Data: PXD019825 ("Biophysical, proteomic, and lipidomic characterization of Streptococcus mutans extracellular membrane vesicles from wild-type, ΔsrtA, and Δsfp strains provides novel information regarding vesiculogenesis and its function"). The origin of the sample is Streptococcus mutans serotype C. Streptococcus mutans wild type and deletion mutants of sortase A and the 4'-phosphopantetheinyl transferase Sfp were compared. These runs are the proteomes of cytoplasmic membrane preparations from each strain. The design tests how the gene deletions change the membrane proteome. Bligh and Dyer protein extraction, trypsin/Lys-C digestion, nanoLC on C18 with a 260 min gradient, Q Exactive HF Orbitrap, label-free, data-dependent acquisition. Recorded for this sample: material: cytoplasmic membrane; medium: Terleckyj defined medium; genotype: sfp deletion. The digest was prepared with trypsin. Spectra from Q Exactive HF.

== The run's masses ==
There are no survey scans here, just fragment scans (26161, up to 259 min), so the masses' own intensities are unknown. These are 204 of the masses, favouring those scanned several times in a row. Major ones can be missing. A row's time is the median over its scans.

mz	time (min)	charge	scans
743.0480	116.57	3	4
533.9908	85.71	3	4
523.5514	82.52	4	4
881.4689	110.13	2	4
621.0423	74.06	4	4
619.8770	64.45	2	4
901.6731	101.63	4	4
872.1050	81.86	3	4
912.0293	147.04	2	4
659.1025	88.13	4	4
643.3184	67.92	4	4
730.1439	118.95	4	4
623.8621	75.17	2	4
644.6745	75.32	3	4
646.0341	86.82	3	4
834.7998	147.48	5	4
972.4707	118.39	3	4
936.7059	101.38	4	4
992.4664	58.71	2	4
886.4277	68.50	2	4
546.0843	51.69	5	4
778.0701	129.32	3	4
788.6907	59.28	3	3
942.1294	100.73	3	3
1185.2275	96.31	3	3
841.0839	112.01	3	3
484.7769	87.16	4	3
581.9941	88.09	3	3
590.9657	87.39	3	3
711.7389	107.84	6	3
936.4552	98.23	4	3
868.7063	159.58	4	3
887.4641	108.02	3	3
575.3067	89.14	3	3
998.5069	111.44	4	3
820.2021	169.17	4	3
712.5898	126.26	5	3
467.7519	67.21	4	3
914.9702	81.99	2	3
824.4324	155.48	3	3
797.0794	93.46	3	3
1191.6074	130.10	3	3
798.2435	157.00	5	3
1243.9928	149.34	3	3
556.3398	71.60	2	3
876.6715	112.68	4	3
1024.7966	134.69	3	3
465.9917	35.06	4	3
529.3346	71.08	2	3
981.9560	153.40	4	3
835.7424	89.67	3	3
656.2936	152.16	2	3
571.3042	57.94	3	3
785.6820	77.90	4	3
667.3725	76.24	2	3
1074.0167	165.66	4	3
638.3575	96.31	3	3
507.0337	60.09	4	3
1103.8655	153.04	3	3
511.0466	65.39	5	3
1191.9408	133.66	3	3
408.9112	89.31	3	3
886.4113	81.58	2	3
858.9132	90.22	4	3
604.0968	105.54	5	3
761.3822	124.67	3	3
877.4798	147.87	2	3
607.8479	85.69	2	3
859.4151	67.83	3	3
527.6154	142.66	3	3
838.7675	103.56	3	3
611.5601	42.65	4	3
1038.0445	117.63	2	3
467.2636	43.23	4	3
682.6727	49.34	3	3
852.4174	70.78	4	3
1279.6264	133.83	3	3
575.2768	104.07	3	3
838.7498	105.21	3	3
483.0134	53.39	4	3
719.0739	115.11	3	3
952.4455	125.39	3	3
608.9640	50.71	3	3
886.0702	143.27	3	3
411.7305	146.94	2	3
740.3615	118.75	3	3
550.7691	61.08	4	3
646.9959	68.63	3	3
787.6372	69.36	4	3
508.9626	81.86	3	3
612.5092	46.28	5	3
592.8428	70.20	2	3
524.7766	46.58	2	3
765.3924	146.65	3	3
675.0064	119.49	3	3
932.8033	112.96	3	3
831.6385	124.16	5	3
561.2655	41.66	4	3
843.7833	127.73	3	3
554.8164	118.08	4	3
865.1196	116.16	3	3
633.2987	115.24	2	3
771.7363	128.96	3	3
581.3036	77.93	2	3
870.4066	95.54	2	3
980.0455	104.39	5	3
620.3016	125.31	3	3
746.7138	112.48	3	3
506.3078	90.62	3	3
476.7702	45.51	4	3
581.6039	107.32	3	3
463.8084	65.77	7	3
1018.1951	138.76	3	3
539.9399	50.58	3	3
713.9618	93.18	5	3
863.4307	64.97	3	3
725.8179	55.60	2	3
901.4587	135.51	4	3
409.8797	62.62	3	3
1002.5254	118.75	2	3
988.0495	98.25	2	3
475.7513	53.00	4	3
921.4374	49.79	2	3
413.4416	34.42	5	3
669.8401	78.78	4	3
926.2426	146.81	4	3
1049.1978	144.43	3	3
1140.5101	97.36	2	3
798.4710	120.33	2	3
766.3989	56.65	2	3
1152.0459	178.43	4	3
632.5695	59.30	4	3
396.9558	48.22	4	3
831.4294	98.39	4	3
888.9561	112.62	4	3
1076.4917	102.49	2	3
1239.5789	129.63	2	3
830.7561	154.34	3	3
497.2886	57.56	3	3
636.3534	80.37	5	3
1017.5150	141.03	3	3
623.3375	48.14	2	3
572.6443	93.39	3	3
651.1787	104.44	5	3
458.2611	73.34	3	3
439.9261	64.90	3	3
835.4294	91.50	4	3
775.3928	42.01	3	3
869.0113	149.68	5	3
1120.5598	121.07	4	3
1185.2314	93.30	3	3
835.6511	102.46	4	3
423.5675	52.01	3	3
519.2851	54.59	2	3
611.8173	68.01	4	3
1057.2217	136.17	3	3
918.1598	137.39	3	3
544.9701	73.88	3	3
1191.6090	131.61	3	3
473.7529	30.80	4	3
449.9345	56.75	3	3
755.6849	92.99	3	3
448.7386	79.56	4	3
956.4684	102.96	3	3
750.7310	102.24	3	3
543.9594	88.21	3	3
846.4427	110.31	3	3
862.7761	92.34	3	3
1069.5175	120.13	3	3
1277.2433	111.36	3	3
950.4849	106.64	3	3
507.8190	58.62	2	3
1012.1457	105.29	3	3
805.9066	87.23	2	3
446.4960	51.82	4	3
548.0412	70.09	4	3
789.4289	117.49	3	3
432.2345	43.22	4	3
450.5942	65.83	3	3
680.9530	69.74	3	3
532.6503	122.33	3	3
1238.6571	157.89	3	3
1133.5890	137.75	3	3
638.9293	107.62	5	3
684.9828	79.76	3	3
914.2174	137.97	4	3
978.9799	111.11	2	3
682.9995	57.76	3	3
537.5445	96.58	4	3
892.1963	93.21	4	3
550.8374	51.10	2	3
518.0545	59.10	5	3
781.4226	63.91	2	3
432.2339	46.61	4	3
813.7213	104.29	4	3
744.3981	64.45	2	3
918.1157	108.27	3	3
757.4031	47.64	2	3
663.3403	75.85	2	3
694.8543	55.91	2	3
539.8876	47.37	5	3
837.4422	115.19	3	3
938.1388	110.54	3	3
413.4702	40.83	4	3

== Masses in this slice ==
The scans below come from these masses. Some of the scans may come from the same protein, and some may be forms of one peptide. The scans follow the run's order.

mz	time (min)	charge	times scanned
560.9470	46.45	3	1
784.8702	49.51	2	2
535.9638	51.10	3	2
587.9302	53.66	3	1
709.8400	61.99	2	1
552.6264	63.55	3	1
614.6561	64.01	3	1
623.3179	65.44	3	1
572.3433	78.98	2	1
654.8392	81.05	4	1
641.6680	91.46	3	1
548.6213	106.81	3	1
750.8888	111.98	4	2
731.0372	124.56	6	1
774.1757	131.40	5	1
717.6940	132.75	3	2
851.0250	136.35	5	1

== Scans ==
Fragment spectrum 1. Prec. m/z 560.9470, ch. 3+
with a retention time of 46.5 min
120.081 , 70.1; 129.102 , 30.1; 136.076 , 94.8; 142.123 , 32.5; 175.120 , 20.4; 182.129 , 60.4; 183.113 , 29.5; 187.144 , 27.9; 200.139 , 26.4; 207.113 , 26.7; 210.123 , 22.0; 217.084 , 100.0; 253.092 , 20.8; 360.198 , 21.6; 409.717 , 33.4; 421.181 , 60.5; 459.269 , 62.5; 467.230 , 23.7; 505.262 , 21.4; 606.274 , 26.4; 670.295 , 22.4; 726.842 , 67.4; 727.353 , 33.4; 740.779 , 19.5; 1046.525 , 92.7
Proposed sequence: QVLQYDDVMREQR picked at isotope +1 (prob. 0.99)
Peaks accounted for:
ion	m/z
y(1)	175.120
y(6)^2	409.717
y(7)^2	467.230
y(9)^2	606.274
y(10)^2	670.295
y(11)^2	726.842
b(2)-H2O	210.123
a(2)	200.139
immonium Y	136.076

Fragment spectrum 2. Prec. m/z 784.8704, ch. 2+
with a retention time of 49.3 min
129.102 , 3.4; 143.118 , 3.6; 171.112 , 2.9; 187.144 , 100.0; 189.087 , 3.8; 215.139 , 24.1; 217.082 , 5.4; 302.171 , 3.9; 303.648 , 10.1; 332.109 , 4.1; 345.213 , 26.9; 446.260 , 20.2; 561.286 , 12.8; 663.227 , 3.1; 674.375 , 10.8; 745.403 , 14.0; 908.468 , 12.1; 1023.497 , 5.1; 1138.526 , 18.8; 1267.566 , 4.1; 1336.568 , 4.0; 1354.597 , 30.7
Proposed sequence: TLSEDDYAIDTPTK (prob. 0.99)
Peaks accounted for:
ion	m/z
y(3)	345.213
y(4)	446.260
y(5)	561.286
y(6)	674.375
y(7)	745.403
y(8)	908.468
y(9)	1023.497
y(10)	1138.526
y(11)	1267.566
y(12)	1354.597
b(2)	215.139
b(3)	302.171
y(1)-H2O	129.102
a(2)	187.144
int. SE-CO	189.087
int. SE	217.082
int. SED	332.109

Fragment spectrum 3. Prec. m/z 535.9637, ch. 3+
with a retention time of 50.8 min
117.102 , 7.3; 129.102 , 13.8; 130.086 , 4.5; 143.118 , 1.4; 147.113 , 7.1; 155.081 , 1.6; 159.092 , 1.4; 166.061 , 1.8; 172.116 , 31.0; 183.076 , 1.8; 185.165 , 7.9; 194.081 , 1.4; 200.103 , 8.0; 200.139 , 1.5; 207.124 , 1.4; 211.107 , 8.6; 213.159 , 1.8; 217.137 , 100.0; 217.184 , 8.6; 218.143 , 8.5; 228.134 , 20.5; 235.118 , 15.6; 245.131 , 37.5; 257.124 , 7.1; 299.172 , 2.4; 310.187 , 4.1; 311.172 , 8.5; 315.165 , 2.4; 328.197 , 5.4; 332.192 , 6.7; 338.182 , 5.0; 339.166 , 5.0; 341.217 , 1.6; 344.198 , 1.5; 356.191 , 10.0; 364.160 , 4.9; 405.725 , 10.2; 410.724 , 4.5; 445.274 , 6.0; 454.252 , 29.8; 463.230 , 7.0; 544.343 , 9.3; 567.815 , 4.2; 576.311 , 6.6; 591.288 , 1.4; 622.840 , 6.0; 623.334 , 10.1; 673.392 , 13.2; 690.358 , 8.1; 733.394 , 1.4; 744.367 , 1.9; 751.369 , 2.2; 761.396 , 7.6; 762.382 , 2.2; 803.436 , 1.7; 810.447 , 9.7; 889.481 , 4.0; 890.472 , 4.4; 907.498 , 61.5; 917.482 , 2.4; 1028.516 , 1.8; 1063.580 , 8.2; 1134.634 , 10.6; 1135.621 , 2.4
Proposed sequence: MLVQAGVPHEVLNAK (prob. 0.99)
Peaks accounted for:
ion	m/z
y(1)	147.113
y(3)	332.192
y(4)	445.274
y(5)	544.343
y(6)	673.392
y(7)	810.447
y(7)^2	405.725
y(8)	907.498
y(8)^2	454.252
y(10)	1063.580
y(11)	1134.634
y(11)^2	567.815
b(2)	245.131
b(3)	344.198
y(1)-H2O	129.102
y(1)-NH3	130.086
y(2)-H2O	200.139
y(3)-NH3	315.165
y(6)-H2O^2	328.197
y(8)-H2O	889.481
y(8)-NH3	890.472
y(12)-H2O^2	622.840
y(12)-NH3^2	623.334
a(2)	217.137
precursor^2	803.436
int. LV-CO	185.165
int. QA	200.103
int. PH-CO	207.124
int. LV	213.159
int. VQ	228.134
int. PH	235.118
int. QAG	257.124
int. VQA	299.172
int. LVQ	341.217
int. VQAG	356.191
int. PHE	364.160
int. VPHE	463.230
int. PHEVL	576.311
int. PHEVLN	690.358

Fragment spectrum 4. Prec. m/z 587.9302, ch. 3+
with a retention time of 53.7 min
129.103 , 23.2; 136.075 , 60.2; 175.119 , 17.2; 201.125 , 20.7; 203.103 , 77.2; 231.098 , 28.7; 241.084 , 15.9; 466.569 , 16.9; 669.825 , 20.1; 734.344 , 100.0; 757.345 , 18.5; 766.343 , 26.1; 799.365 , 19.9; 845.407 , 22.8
Proposed sequence: TEEEEFREIYNM(ox)R (prob. 0.60)
Peaks accounted for:
ion	m/z
y(1)	175.119
y(11)^2	766.343
b(2)	231.098
y(11)-CH4SO^2	734.344
y(11)-H2O^2	757.345
a(2)	203.103
immonium Y	136.075

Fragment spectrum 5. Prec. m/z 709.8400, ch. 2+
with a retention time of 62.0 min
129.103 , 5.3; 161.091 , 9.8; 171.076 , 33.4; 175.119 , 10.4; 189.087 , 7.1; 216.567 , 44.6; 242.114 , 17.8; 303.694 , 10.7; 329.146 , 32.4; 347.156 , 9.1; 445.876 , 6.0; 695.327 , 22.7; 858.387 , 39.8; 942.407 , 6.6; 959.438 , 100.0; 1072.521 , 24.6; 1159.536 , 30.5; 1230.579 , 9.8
Proposed sequence: TSASITYQNMFR (prob. 0.99)
Peaks accounted for:
ion	m/z
y(1)	175.119
y(5)	695.327
y(6)	858.387
y(7)	959.438
y(8)	1072.521
y(10)	1230.579
b(2)	189.087
b(4)	347.156
y(7)-NH3	942.407
b(2)-H2O	171.076
b(3)-H2O	242.114
b(4)-H2O	329.146
a(2)	161.091

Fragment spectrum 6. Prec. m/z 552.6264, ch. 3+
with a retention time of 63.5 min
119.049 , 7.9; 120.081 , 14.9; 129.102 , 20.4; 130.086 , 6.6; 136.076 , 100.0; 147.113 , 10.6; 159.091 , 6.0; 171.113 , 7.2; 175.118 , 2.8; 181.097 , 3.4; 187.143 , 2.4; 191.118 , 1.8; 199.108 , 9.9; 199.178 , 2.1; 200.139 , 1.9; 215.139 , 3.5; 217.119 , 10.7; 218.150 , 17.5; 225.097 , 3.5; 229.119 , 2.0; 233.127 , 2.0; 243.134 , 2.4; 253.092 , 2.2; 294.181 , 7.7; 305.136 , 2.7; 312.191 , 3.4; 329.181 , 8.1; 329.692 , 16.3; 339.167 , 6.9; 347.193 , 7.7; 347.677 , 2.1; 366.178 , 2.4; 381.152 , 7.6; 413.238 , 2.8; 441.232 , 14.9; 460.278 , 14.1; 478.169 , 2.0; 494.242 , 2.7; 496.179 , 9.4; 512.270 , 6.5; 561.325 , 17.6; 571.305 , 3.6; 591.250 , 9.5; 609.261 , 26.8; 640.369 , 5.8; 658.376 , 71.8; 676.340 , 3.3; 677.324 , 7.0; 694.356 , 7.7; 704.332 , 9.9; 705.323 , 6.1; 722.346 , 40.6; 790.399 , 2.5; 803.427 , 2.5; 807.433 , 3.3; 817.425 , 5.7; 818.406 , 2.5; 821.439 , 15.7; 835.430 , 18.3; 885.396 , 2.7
Proposed sequence: IDHQDLLYPTLEAK (prob. 0.99)
Peaks accounted for:
ion	m/z
y(1)	147.113
y(2)	218.150
y(3)	347.193
y(4)	460.278
y(5)	561.325
y(6)	658.376
y(6)^2	329.692
y(7)	821.439
b(2)	229.119
b(3)	366.178
b(4)	494.242
b(5)	609.261
b(5)^2	305.136
b(6)	722.346
b(7)	835.430
y(1)-H2O	129.102
y(1)-NH3	130.086
y(2)-H2O	200.139
y(3)-H2O	329.181
y(6)-H2O	640.369
y(7)-H2O	803.427
b(5)-H2O	591.250
b(6)-H2O	704.332
b(6)-NH3	705.323
b(7)-H2O	817.425
b(7)-NH3	818.406
a(6)	694.356
a(7)	807.433
int. PT-CO	171.113
int. PT-H2O	181.097
int. TL-CO	187.143
int. PT	199.108
int. TL	215.139
int. DH-CO	225.097
int. LE	243.134
int. DH	253.092
int. PTL-H2O	294.181
int. PTL	312.191
int. DHQ	381.152
int. PTLE	441.232
int. DHQD	496.179
int. PTLEA	512.270
immonium Y	136.076

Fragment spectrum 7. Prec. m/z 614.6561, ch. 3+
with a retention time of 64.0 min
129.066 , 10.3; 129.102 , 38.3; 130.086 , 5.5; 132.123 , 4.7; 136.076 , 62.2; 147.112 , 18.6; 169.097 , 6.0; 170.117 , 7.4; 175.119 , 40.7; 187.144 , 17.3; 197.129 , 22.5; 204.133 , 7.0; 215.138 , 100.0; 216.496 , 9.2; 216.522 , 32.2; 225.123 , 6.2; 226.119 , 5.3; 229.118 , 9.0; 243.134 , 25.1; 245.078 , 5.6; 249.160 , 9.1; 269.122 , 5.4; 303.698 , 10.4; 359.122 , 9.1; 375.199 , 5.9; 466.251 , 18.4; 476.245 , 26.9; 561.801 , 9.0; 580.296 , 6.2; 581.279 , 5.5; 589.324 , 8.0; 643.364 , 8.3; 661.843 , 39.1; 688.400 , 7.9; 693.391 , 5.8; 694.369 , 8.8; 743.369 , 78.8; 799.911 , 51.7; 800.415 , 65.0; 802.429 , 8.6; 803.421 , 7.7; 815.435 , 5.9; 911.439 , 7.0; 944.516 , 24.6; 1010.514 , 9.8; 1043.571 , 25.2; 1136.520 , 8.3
Proposed sequence: EIIYAERYDVITAER picked at isotope +1 (prob. 0.99)
Peaks accounted for:
ion	m/z
y(1)	175.119
y(3)	375.199
y(4)	476.245
y(5)	589.324
y(6)	688.400
y(7)	803.421
y(9)^2	561.801
y(11)^2	661.843
y(12)^2	743.369
y(13)^2	799.911
b(2)	243.134
b(2)-H2O	225.123
b(9)-NH3	1136.520
a(2)	215.138
immonium Y	136.076
y(13)^2 13C	800.415

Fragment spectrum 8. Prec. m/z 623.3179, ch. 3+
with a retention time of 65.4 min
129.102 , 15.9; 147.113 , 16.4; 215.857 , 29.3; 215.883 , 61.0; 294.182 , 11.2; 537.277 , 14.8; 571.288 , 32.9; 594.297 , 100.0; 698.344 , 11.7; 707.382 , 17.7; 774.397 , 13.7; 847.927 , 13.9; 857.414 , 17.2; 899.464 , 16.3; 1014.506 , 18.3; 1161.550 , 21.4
Proposed sequence: RLGQDNTATGFIGGFTGR (prob. 0.60)
Peaks accounted for:
ion	m/z
y(5)	537.277
y(6)	594.297
y(7)	707.382
y(17)^3	571.288
b(10)	1014.506
b(11)	1161.550

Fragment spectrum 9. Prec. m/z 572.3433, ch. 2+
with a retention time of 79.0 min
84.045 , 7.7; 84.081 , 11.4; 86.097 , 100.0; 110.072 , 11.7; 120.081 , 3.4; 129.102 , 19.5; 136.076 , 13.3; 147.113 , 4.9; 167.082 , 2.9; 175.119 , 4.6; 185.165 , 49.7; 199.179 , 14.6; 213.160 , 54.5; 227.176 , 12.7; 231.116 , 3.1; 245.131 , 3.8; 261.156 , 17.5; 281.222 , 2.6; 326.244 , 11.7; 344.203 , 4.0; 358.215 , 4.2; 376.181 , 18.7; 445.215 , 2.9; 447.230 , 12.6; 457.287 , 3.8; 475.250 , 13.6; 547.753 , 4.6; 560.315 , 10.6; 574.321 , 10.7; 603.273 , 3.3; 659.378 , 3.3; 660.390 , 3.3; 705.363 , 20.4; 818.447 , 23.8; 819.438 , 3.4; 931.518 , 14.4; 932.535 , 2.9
Proposed sequence: VLILMVVDNK (prob. 0.99)
Peaks accounted for:
ion	m/z
y(1)	147.113
y(2)	261.156
y(3)	376.181
y(4)	475.250
y(5)	574.321
y(6)	705.363
y(7)	818.447
y(8)	931.518
b(2)	213.160
b(3)	326.244
y(1)-H2O	129.102
a(2)	185.165
int. LI-CO	199.179
int. LI	227.176
int. MV	231.116
int. LM	245.131
int. LMV	344.203
int. ILM	358.215
int. ILMV	457.287
immonium K-NH3	84.081
immonium L/I	86.097

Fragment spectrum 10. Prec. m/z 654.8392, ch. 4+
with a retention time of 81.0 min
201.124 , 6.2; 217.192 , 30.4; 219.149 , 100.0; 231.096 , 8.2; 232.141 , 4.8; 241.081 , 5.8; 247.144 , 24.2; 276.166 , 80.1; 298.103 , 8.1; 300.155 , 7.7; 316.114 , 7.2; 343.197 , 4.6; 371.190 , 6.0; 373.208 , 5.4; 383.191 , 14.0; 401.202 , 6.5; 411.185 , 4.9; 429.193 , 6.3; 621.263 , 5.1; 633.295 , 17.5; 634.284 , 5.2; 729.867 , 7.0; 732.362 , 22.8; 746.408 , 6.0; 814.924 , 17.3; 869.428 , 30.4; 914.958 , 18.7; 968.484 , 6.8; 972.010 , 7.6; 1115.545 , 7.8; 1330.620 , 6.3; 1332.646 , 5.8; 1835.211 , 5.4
Proposed sequence: FVEEGLIAEGIKTNFVHVNQDTR (prob. 0.90)
Peaks accounted for:
ion	m/z
y(2)	276.166
y(5)	633.295
y(6)	732.362
y(7)	869.428
y(8)	968.484
y(9)	1115.545
y(12)^2	729.867
y(14)^2	814.924
y(16)^2	914.958
b(2)	247.144
a(2)	219.149
int. EEG-H2O	298.103
int. EGL	300.155
int. EEG	316.114
int. IAEG	371.190
int. EEGL	429.193

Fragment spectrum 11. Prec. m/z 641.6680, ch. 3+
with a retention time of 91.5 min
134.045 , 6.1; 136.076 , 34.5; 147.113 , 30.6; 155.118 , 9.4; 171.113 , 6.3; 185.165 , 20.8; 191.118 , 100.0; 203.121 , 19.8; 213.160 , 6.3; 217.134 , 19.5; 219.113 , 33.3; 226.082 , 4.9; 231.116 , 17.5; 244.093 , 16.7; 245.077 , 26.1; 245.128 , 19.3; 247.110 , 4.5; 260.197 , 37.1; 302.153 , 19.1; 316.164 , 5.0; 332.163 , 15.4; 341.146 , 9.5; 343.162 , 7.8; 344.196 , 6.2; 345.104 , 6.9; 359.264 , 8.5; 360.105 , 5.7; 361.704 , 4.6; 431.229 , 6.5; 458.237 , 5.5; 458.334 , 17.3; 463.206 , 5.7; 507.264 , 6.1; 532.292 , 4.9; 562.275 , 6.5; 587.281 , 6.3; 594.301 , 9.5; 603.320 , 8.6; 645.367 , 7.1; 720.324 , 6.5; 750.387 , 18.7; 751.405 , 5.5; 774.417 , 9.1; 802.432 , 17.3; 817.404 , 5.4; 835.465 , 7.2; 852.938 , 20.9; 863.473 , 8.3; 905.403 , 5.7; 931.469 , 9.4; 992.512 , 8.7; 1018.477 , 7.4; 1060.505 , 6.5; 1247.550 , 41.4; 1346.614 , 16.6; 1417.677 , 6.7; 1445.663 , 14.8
Proposed sequence: AFLDRFIEEDNDVVIK (prob. 0.99)
Peaks accounted for:
ion	m/z
y(1)	147.113
y(2)	260.197
y(3)	359.264
y(4)	458.334
y(7)	802.432
y(8)	931.469
y(9)	1060.505
y(14)^2	852.938
b(2)	219.113
b(5)	603.320
b(6)	750.387
b(7)	863.473
b(8)	992.512
a(2)	191.118
int. VI-CO	185.165
int. VI	213.160
int. ED	245.077
int. DND	345.104

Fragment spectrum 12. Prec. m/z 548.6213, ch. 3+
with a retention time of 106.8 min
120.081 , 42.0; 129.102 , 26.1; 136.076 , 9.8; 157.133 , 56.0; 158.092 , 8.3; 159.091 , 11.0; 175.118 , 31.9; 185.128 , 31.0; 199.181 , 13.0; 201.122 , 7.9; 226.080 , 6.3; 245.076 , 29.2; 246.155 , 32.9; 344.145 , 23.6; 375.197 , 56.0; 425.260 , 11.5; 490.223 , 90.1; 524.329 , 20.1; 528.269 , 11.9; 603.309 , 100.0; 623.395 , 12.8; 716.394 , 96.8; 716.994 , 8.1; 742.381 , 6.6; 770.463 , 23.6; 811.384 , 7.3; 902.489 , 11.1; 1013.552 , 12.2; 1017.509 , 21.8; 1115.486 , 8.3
Proposed sequence: ALVDEVDSVLIDEAR (prob. 0.99)
Peaks accounted for:
ion	m/z
y(1)	175.118
y(2)	246.155
y(3)	375.197
y(4)	490.223
y(5)	603.309
y(6)	716.394
y(8)	902.489
y(9)	1017.509
b(2)	185.128
b(5)	528.269
y(1)-NH3	158.092
b(8)-H2O	811.384
a(2)	157.133
int. DE	245.076
int. VDE	344.145

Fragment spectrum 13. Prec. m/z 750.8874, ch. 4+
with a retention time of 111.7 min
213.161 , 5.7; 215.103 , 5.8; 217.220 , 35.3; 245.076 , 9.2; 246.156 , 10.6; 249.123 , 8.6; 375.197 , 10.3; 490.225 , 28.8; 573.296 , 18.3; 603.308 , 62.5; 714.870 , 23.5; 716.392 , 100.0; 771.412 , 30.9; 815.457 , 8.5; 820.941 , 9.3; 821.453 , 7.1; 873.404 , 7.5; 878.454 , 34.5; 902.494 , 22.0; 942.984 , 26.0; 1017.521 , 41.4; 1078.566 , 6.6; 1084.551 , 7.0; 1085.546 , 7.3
Compared with scan 12, the neutral mass is about 1356.68 Da heavier. The peaks in common include scan 12's y(2), y(3), y(4), y(5), y(6), y(8) and y(9).
Proposed sequence: KENMVQRPLNFALVDEVDSVLIDEAR (prob. 0.90)
Peaks accounted for:
ion	m/z
y(2)	246.156
y(3)	375.197
y(4)	490.225
y(5)	603.308
y(6)	716.392
y(7)	815.457
y(8)	902.494
y(9)	1017.521
b(12)^2	714.870
b(13)^2	771.412
b(14)^2	820.941
b(15)^2	878.454
b(16)^2	942.984
b(9)-H2O	1078.566
b(19)-H2O^2	1084.551
int. LV	213.161
int. VD	215.103
int. DE	245.076

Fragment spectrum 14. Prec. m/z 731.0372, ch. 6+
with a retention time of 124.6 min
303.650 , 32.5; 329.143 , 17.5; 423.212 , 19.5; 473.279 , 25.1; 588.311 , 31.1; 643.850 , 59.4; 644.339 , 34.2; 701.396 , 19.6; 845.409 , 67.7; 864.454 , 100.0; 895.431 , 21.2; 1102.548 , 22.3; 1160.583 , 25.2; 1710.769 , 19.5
Proposed sequence: TIGLKDSGIDKAEEYFHLENLYDIDNVALTHYIDNALR picked at isotope +2 (prob. 0.50) / TIGLKDSGIDKAEEYFHLEN(deam)LYDIDNVALTHYIDNALR picked at isotope +1 (prob. 0.05) / TIGLKDSGIDKAEEYFHLENLYDIDN(deam)VALTHYIDNALR picked at isotope +1 (prob. 0.05)
A deamidated peptide is hard to tell from a heavier isotope of the unmodified one.
Peaks accounted for under the best match:
ion	m/z
y(4)	473.279
y(5)	588.311
y(6)	701.396
y(7)	864.454
y(9)	1102.548
y(11)^2	643.850
int. DNV	329.143

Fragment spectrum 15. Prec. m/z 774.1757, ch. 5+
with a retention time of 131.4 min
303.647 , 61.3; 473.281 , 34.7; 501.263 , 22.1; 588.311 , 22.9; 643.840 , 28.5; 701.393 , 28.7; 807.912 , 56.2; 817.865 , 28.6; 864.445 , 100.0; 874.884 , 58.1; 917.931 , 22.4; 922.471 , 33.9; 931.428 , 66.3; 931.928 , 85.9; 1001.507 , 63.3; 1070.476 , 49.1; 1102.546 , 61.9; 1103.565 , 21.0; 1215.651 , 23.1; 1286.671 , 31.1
Proposed sequence: DSGIDKAEEYFHLENLYDIDNVALTHYIDNALR (prob. 0.90)
Peaks accounted for:
ion	m/z
y(4)	473.281
y(5)	588.311
y(6)	701.393
y(7)	864.445
y(8)	1001.507
y(8)^2	501.263
y(9)	1102.546
y(10)	1215.651
y(11)	1286.671
y(11)^2	643.840
y(14)^2	807.912
b(14)^2	817.865
b(15)^2	874.884
b(16)^2	931.428
b(18)^2	1070.476
b(16)^2 13C	931.928

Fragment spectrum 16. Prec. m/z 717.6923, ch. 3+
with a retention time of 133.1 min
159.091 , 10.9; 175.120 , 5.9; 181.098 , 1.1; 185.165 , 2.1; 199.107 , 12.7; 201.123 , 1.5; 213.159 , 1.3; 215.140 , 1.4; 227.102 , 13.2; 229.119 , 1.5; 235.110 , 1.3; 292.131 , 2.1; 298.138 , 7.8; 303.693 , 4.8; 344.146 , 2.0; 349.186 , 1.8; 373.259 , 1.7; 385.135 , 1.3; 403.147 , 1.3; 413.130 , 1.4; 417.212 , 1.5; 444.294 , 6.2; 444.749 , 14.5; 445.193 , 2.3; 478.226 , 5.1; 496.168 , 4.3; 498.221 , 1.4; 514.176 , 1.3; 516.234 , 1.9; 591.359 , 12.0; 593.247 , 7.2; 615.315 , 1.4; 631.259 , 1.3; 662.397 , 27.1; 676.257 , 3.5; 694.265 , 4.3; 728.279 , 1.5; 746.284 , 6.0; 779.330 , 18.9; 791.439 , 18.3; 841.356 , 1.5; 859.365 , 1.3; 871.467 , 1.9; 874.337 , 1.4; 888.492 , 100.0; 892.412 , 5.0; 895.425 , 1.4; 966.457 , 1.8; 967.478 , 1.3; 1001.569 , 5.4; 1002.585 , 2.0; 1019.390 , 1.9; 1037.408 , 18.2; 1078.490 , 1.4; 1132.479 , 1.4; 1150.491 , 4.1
Proposed sequence: YQN(deam)GETLDDLLPEAFAVVR (prob. 0.90)
Peaks accounted for:
ion	m/z
y(1)	175.120
y(3)	373.259
y(4)	444.294
y(5)	591.359
y(6)	662.397
y(7)	791.439
y(8)	888.492
y(8)^2	444.749
y(9)	1001.569
b(2)	292.131
b(6)	694.265
b(9)	1037.408
b(10)	1150.491
y(8)-NH3	871.467
b(6)-H2O	676.257
b(9)-H2O	1019.390
b(10)-H2O	1132.479
int. PE-CO	199.107
int. LD-CO	201.123
int. TL	215.140
int. PE	227.102
int. LD	229.119
int. PEA	298.138
int. LDD	344.146
int. N(deam)GET	403.147
int. TLDD	445.193
int. PEAFAV	615.315

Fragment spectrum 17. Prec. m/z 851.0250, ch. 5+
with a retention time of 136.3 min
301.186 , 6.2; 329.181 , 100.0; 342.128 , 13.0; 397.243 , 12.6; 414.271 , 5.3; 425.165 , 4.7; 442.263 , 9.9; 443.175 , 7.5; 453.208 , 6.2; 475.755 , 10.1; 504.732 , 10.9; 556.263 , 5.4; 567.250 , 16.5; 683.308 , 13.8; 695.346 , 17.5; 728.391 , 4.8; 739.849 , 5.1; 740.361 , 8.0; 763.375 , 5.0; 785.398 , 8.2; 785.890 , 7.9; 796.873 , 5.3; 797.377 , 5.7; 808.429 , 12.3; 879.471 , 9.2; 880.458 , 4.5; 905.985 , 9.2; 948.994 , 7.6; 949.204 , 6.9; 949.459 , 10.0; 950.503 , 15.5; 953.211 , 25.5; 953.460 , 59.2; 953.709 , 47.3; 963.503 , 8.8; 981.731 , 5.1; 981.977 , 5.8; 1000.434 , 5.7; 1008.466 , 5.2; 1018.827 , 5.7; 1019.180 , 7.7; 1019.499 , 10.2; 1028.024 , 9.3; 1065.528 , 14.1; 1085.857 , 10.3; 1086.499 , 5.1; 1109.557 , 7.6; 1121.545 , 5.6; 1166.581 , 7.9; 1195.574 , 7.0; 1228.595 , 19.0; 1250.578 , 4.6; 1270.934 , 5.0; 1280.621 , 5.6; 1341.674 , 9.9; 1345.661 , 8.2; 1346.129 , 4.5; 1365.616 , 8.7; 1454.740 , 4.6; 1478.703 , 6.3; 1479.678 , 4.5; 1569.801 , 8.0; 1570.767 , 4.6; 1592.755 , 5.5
Proposed sequence: TNLLPEDTISLHDIEDLNYEDIKDLLYDAALKNYDR (prob. 0.99)
Peaks accounted for:
ion	m/z
y(3)	453.208
y(4)	567.250
y(5)	695.346
y(6)	808.429
y(7)	879.471
y(8)	950.503
y(8)^2	475.755
y(9)	1065.528
y(10)	1228.595
y(11)	1341.674
y(12)	1454.740
y(13)	1569.801
y(13)^2	785.398
y(15)^2	905.985
y(16)^2	963.503
y(17)^2	1028.024
y(18)^2	1109.557
y(19)^2	1166.581
y(21)^2	1280.621
y(25)^3	1018.827
b(3)	329.181
b(4)	442.263
y(17)-NH3^2	1019.499
a(3)	301.186
a(4)	414.271
int. PED	342.128
int. PEDT	443.175
int. PEDTI	556.263

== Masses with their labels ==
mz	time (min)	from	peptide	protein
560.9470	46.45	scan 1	QVLQYDDVMREQR picked at isotope +1	secA
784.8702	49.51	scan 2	TLSEDDYAIDTPTK	secA
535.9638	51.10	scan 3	MLVQAGVPHEVLNAK	secA
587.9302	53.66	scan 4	TEEEEFREIYNM(ox)R (uncertain)	secA, if the peptide is right
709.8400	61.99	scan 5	TSASITYQNMFR	secA
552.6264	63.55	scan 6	IDHQDLLYPTLEAK	secA
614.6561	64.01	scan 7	EIIYAERYDVITAER picked at isotope +1	secA
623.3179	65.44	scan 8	RLGQDNTATGFIGGFTGR (uncertain)	fxpB, if the peptide is right
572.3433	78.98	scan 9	VLILMVVDNK	secA
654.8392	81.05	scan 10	FVEEGLIAEGIKTNFVHVNQDTR	fxpB
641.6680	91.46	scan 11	AFLDRFIEEDNDVVIK	secA
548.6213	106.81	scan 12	ALVDEVDSVLIDEAR	secA
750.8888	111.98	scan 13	KENMVQRPLNFALVDEVDSVLIDEAR	secA
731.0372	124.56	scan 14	TIGLKDSGIDKAEEYFHLENLYDIDNVALTHYIDNALR picked at isotope +2 (only a guess)	secA, if the peptide is right
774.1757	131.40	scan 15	DSGIDKAEEYFHLENLYDIDNVALTHYIDNALR	secA
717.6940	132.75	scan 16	YQN(deam)GETLDDLLPEAFAVVR	secA
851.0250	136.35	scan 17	TNLLPEDTISLHDIEDLNYEDIKDLLYDAALKNYDR	secA

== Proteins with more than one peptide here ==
- Scans 1, 2, 3, 5, 6, 7, 9, 11, 12, 13, 15, 16 and 17: 13 peptides of Protein translocase subunit SecA (secA, Q8DSF0). These scans cover residues 52-70, 193-218, 244-257, 263-295, 352-363, 402-415, 449-463, 557-572, 597-624, 663-698 and 715-724 of its 839 residues. Scans 4 and 14 may belong here too.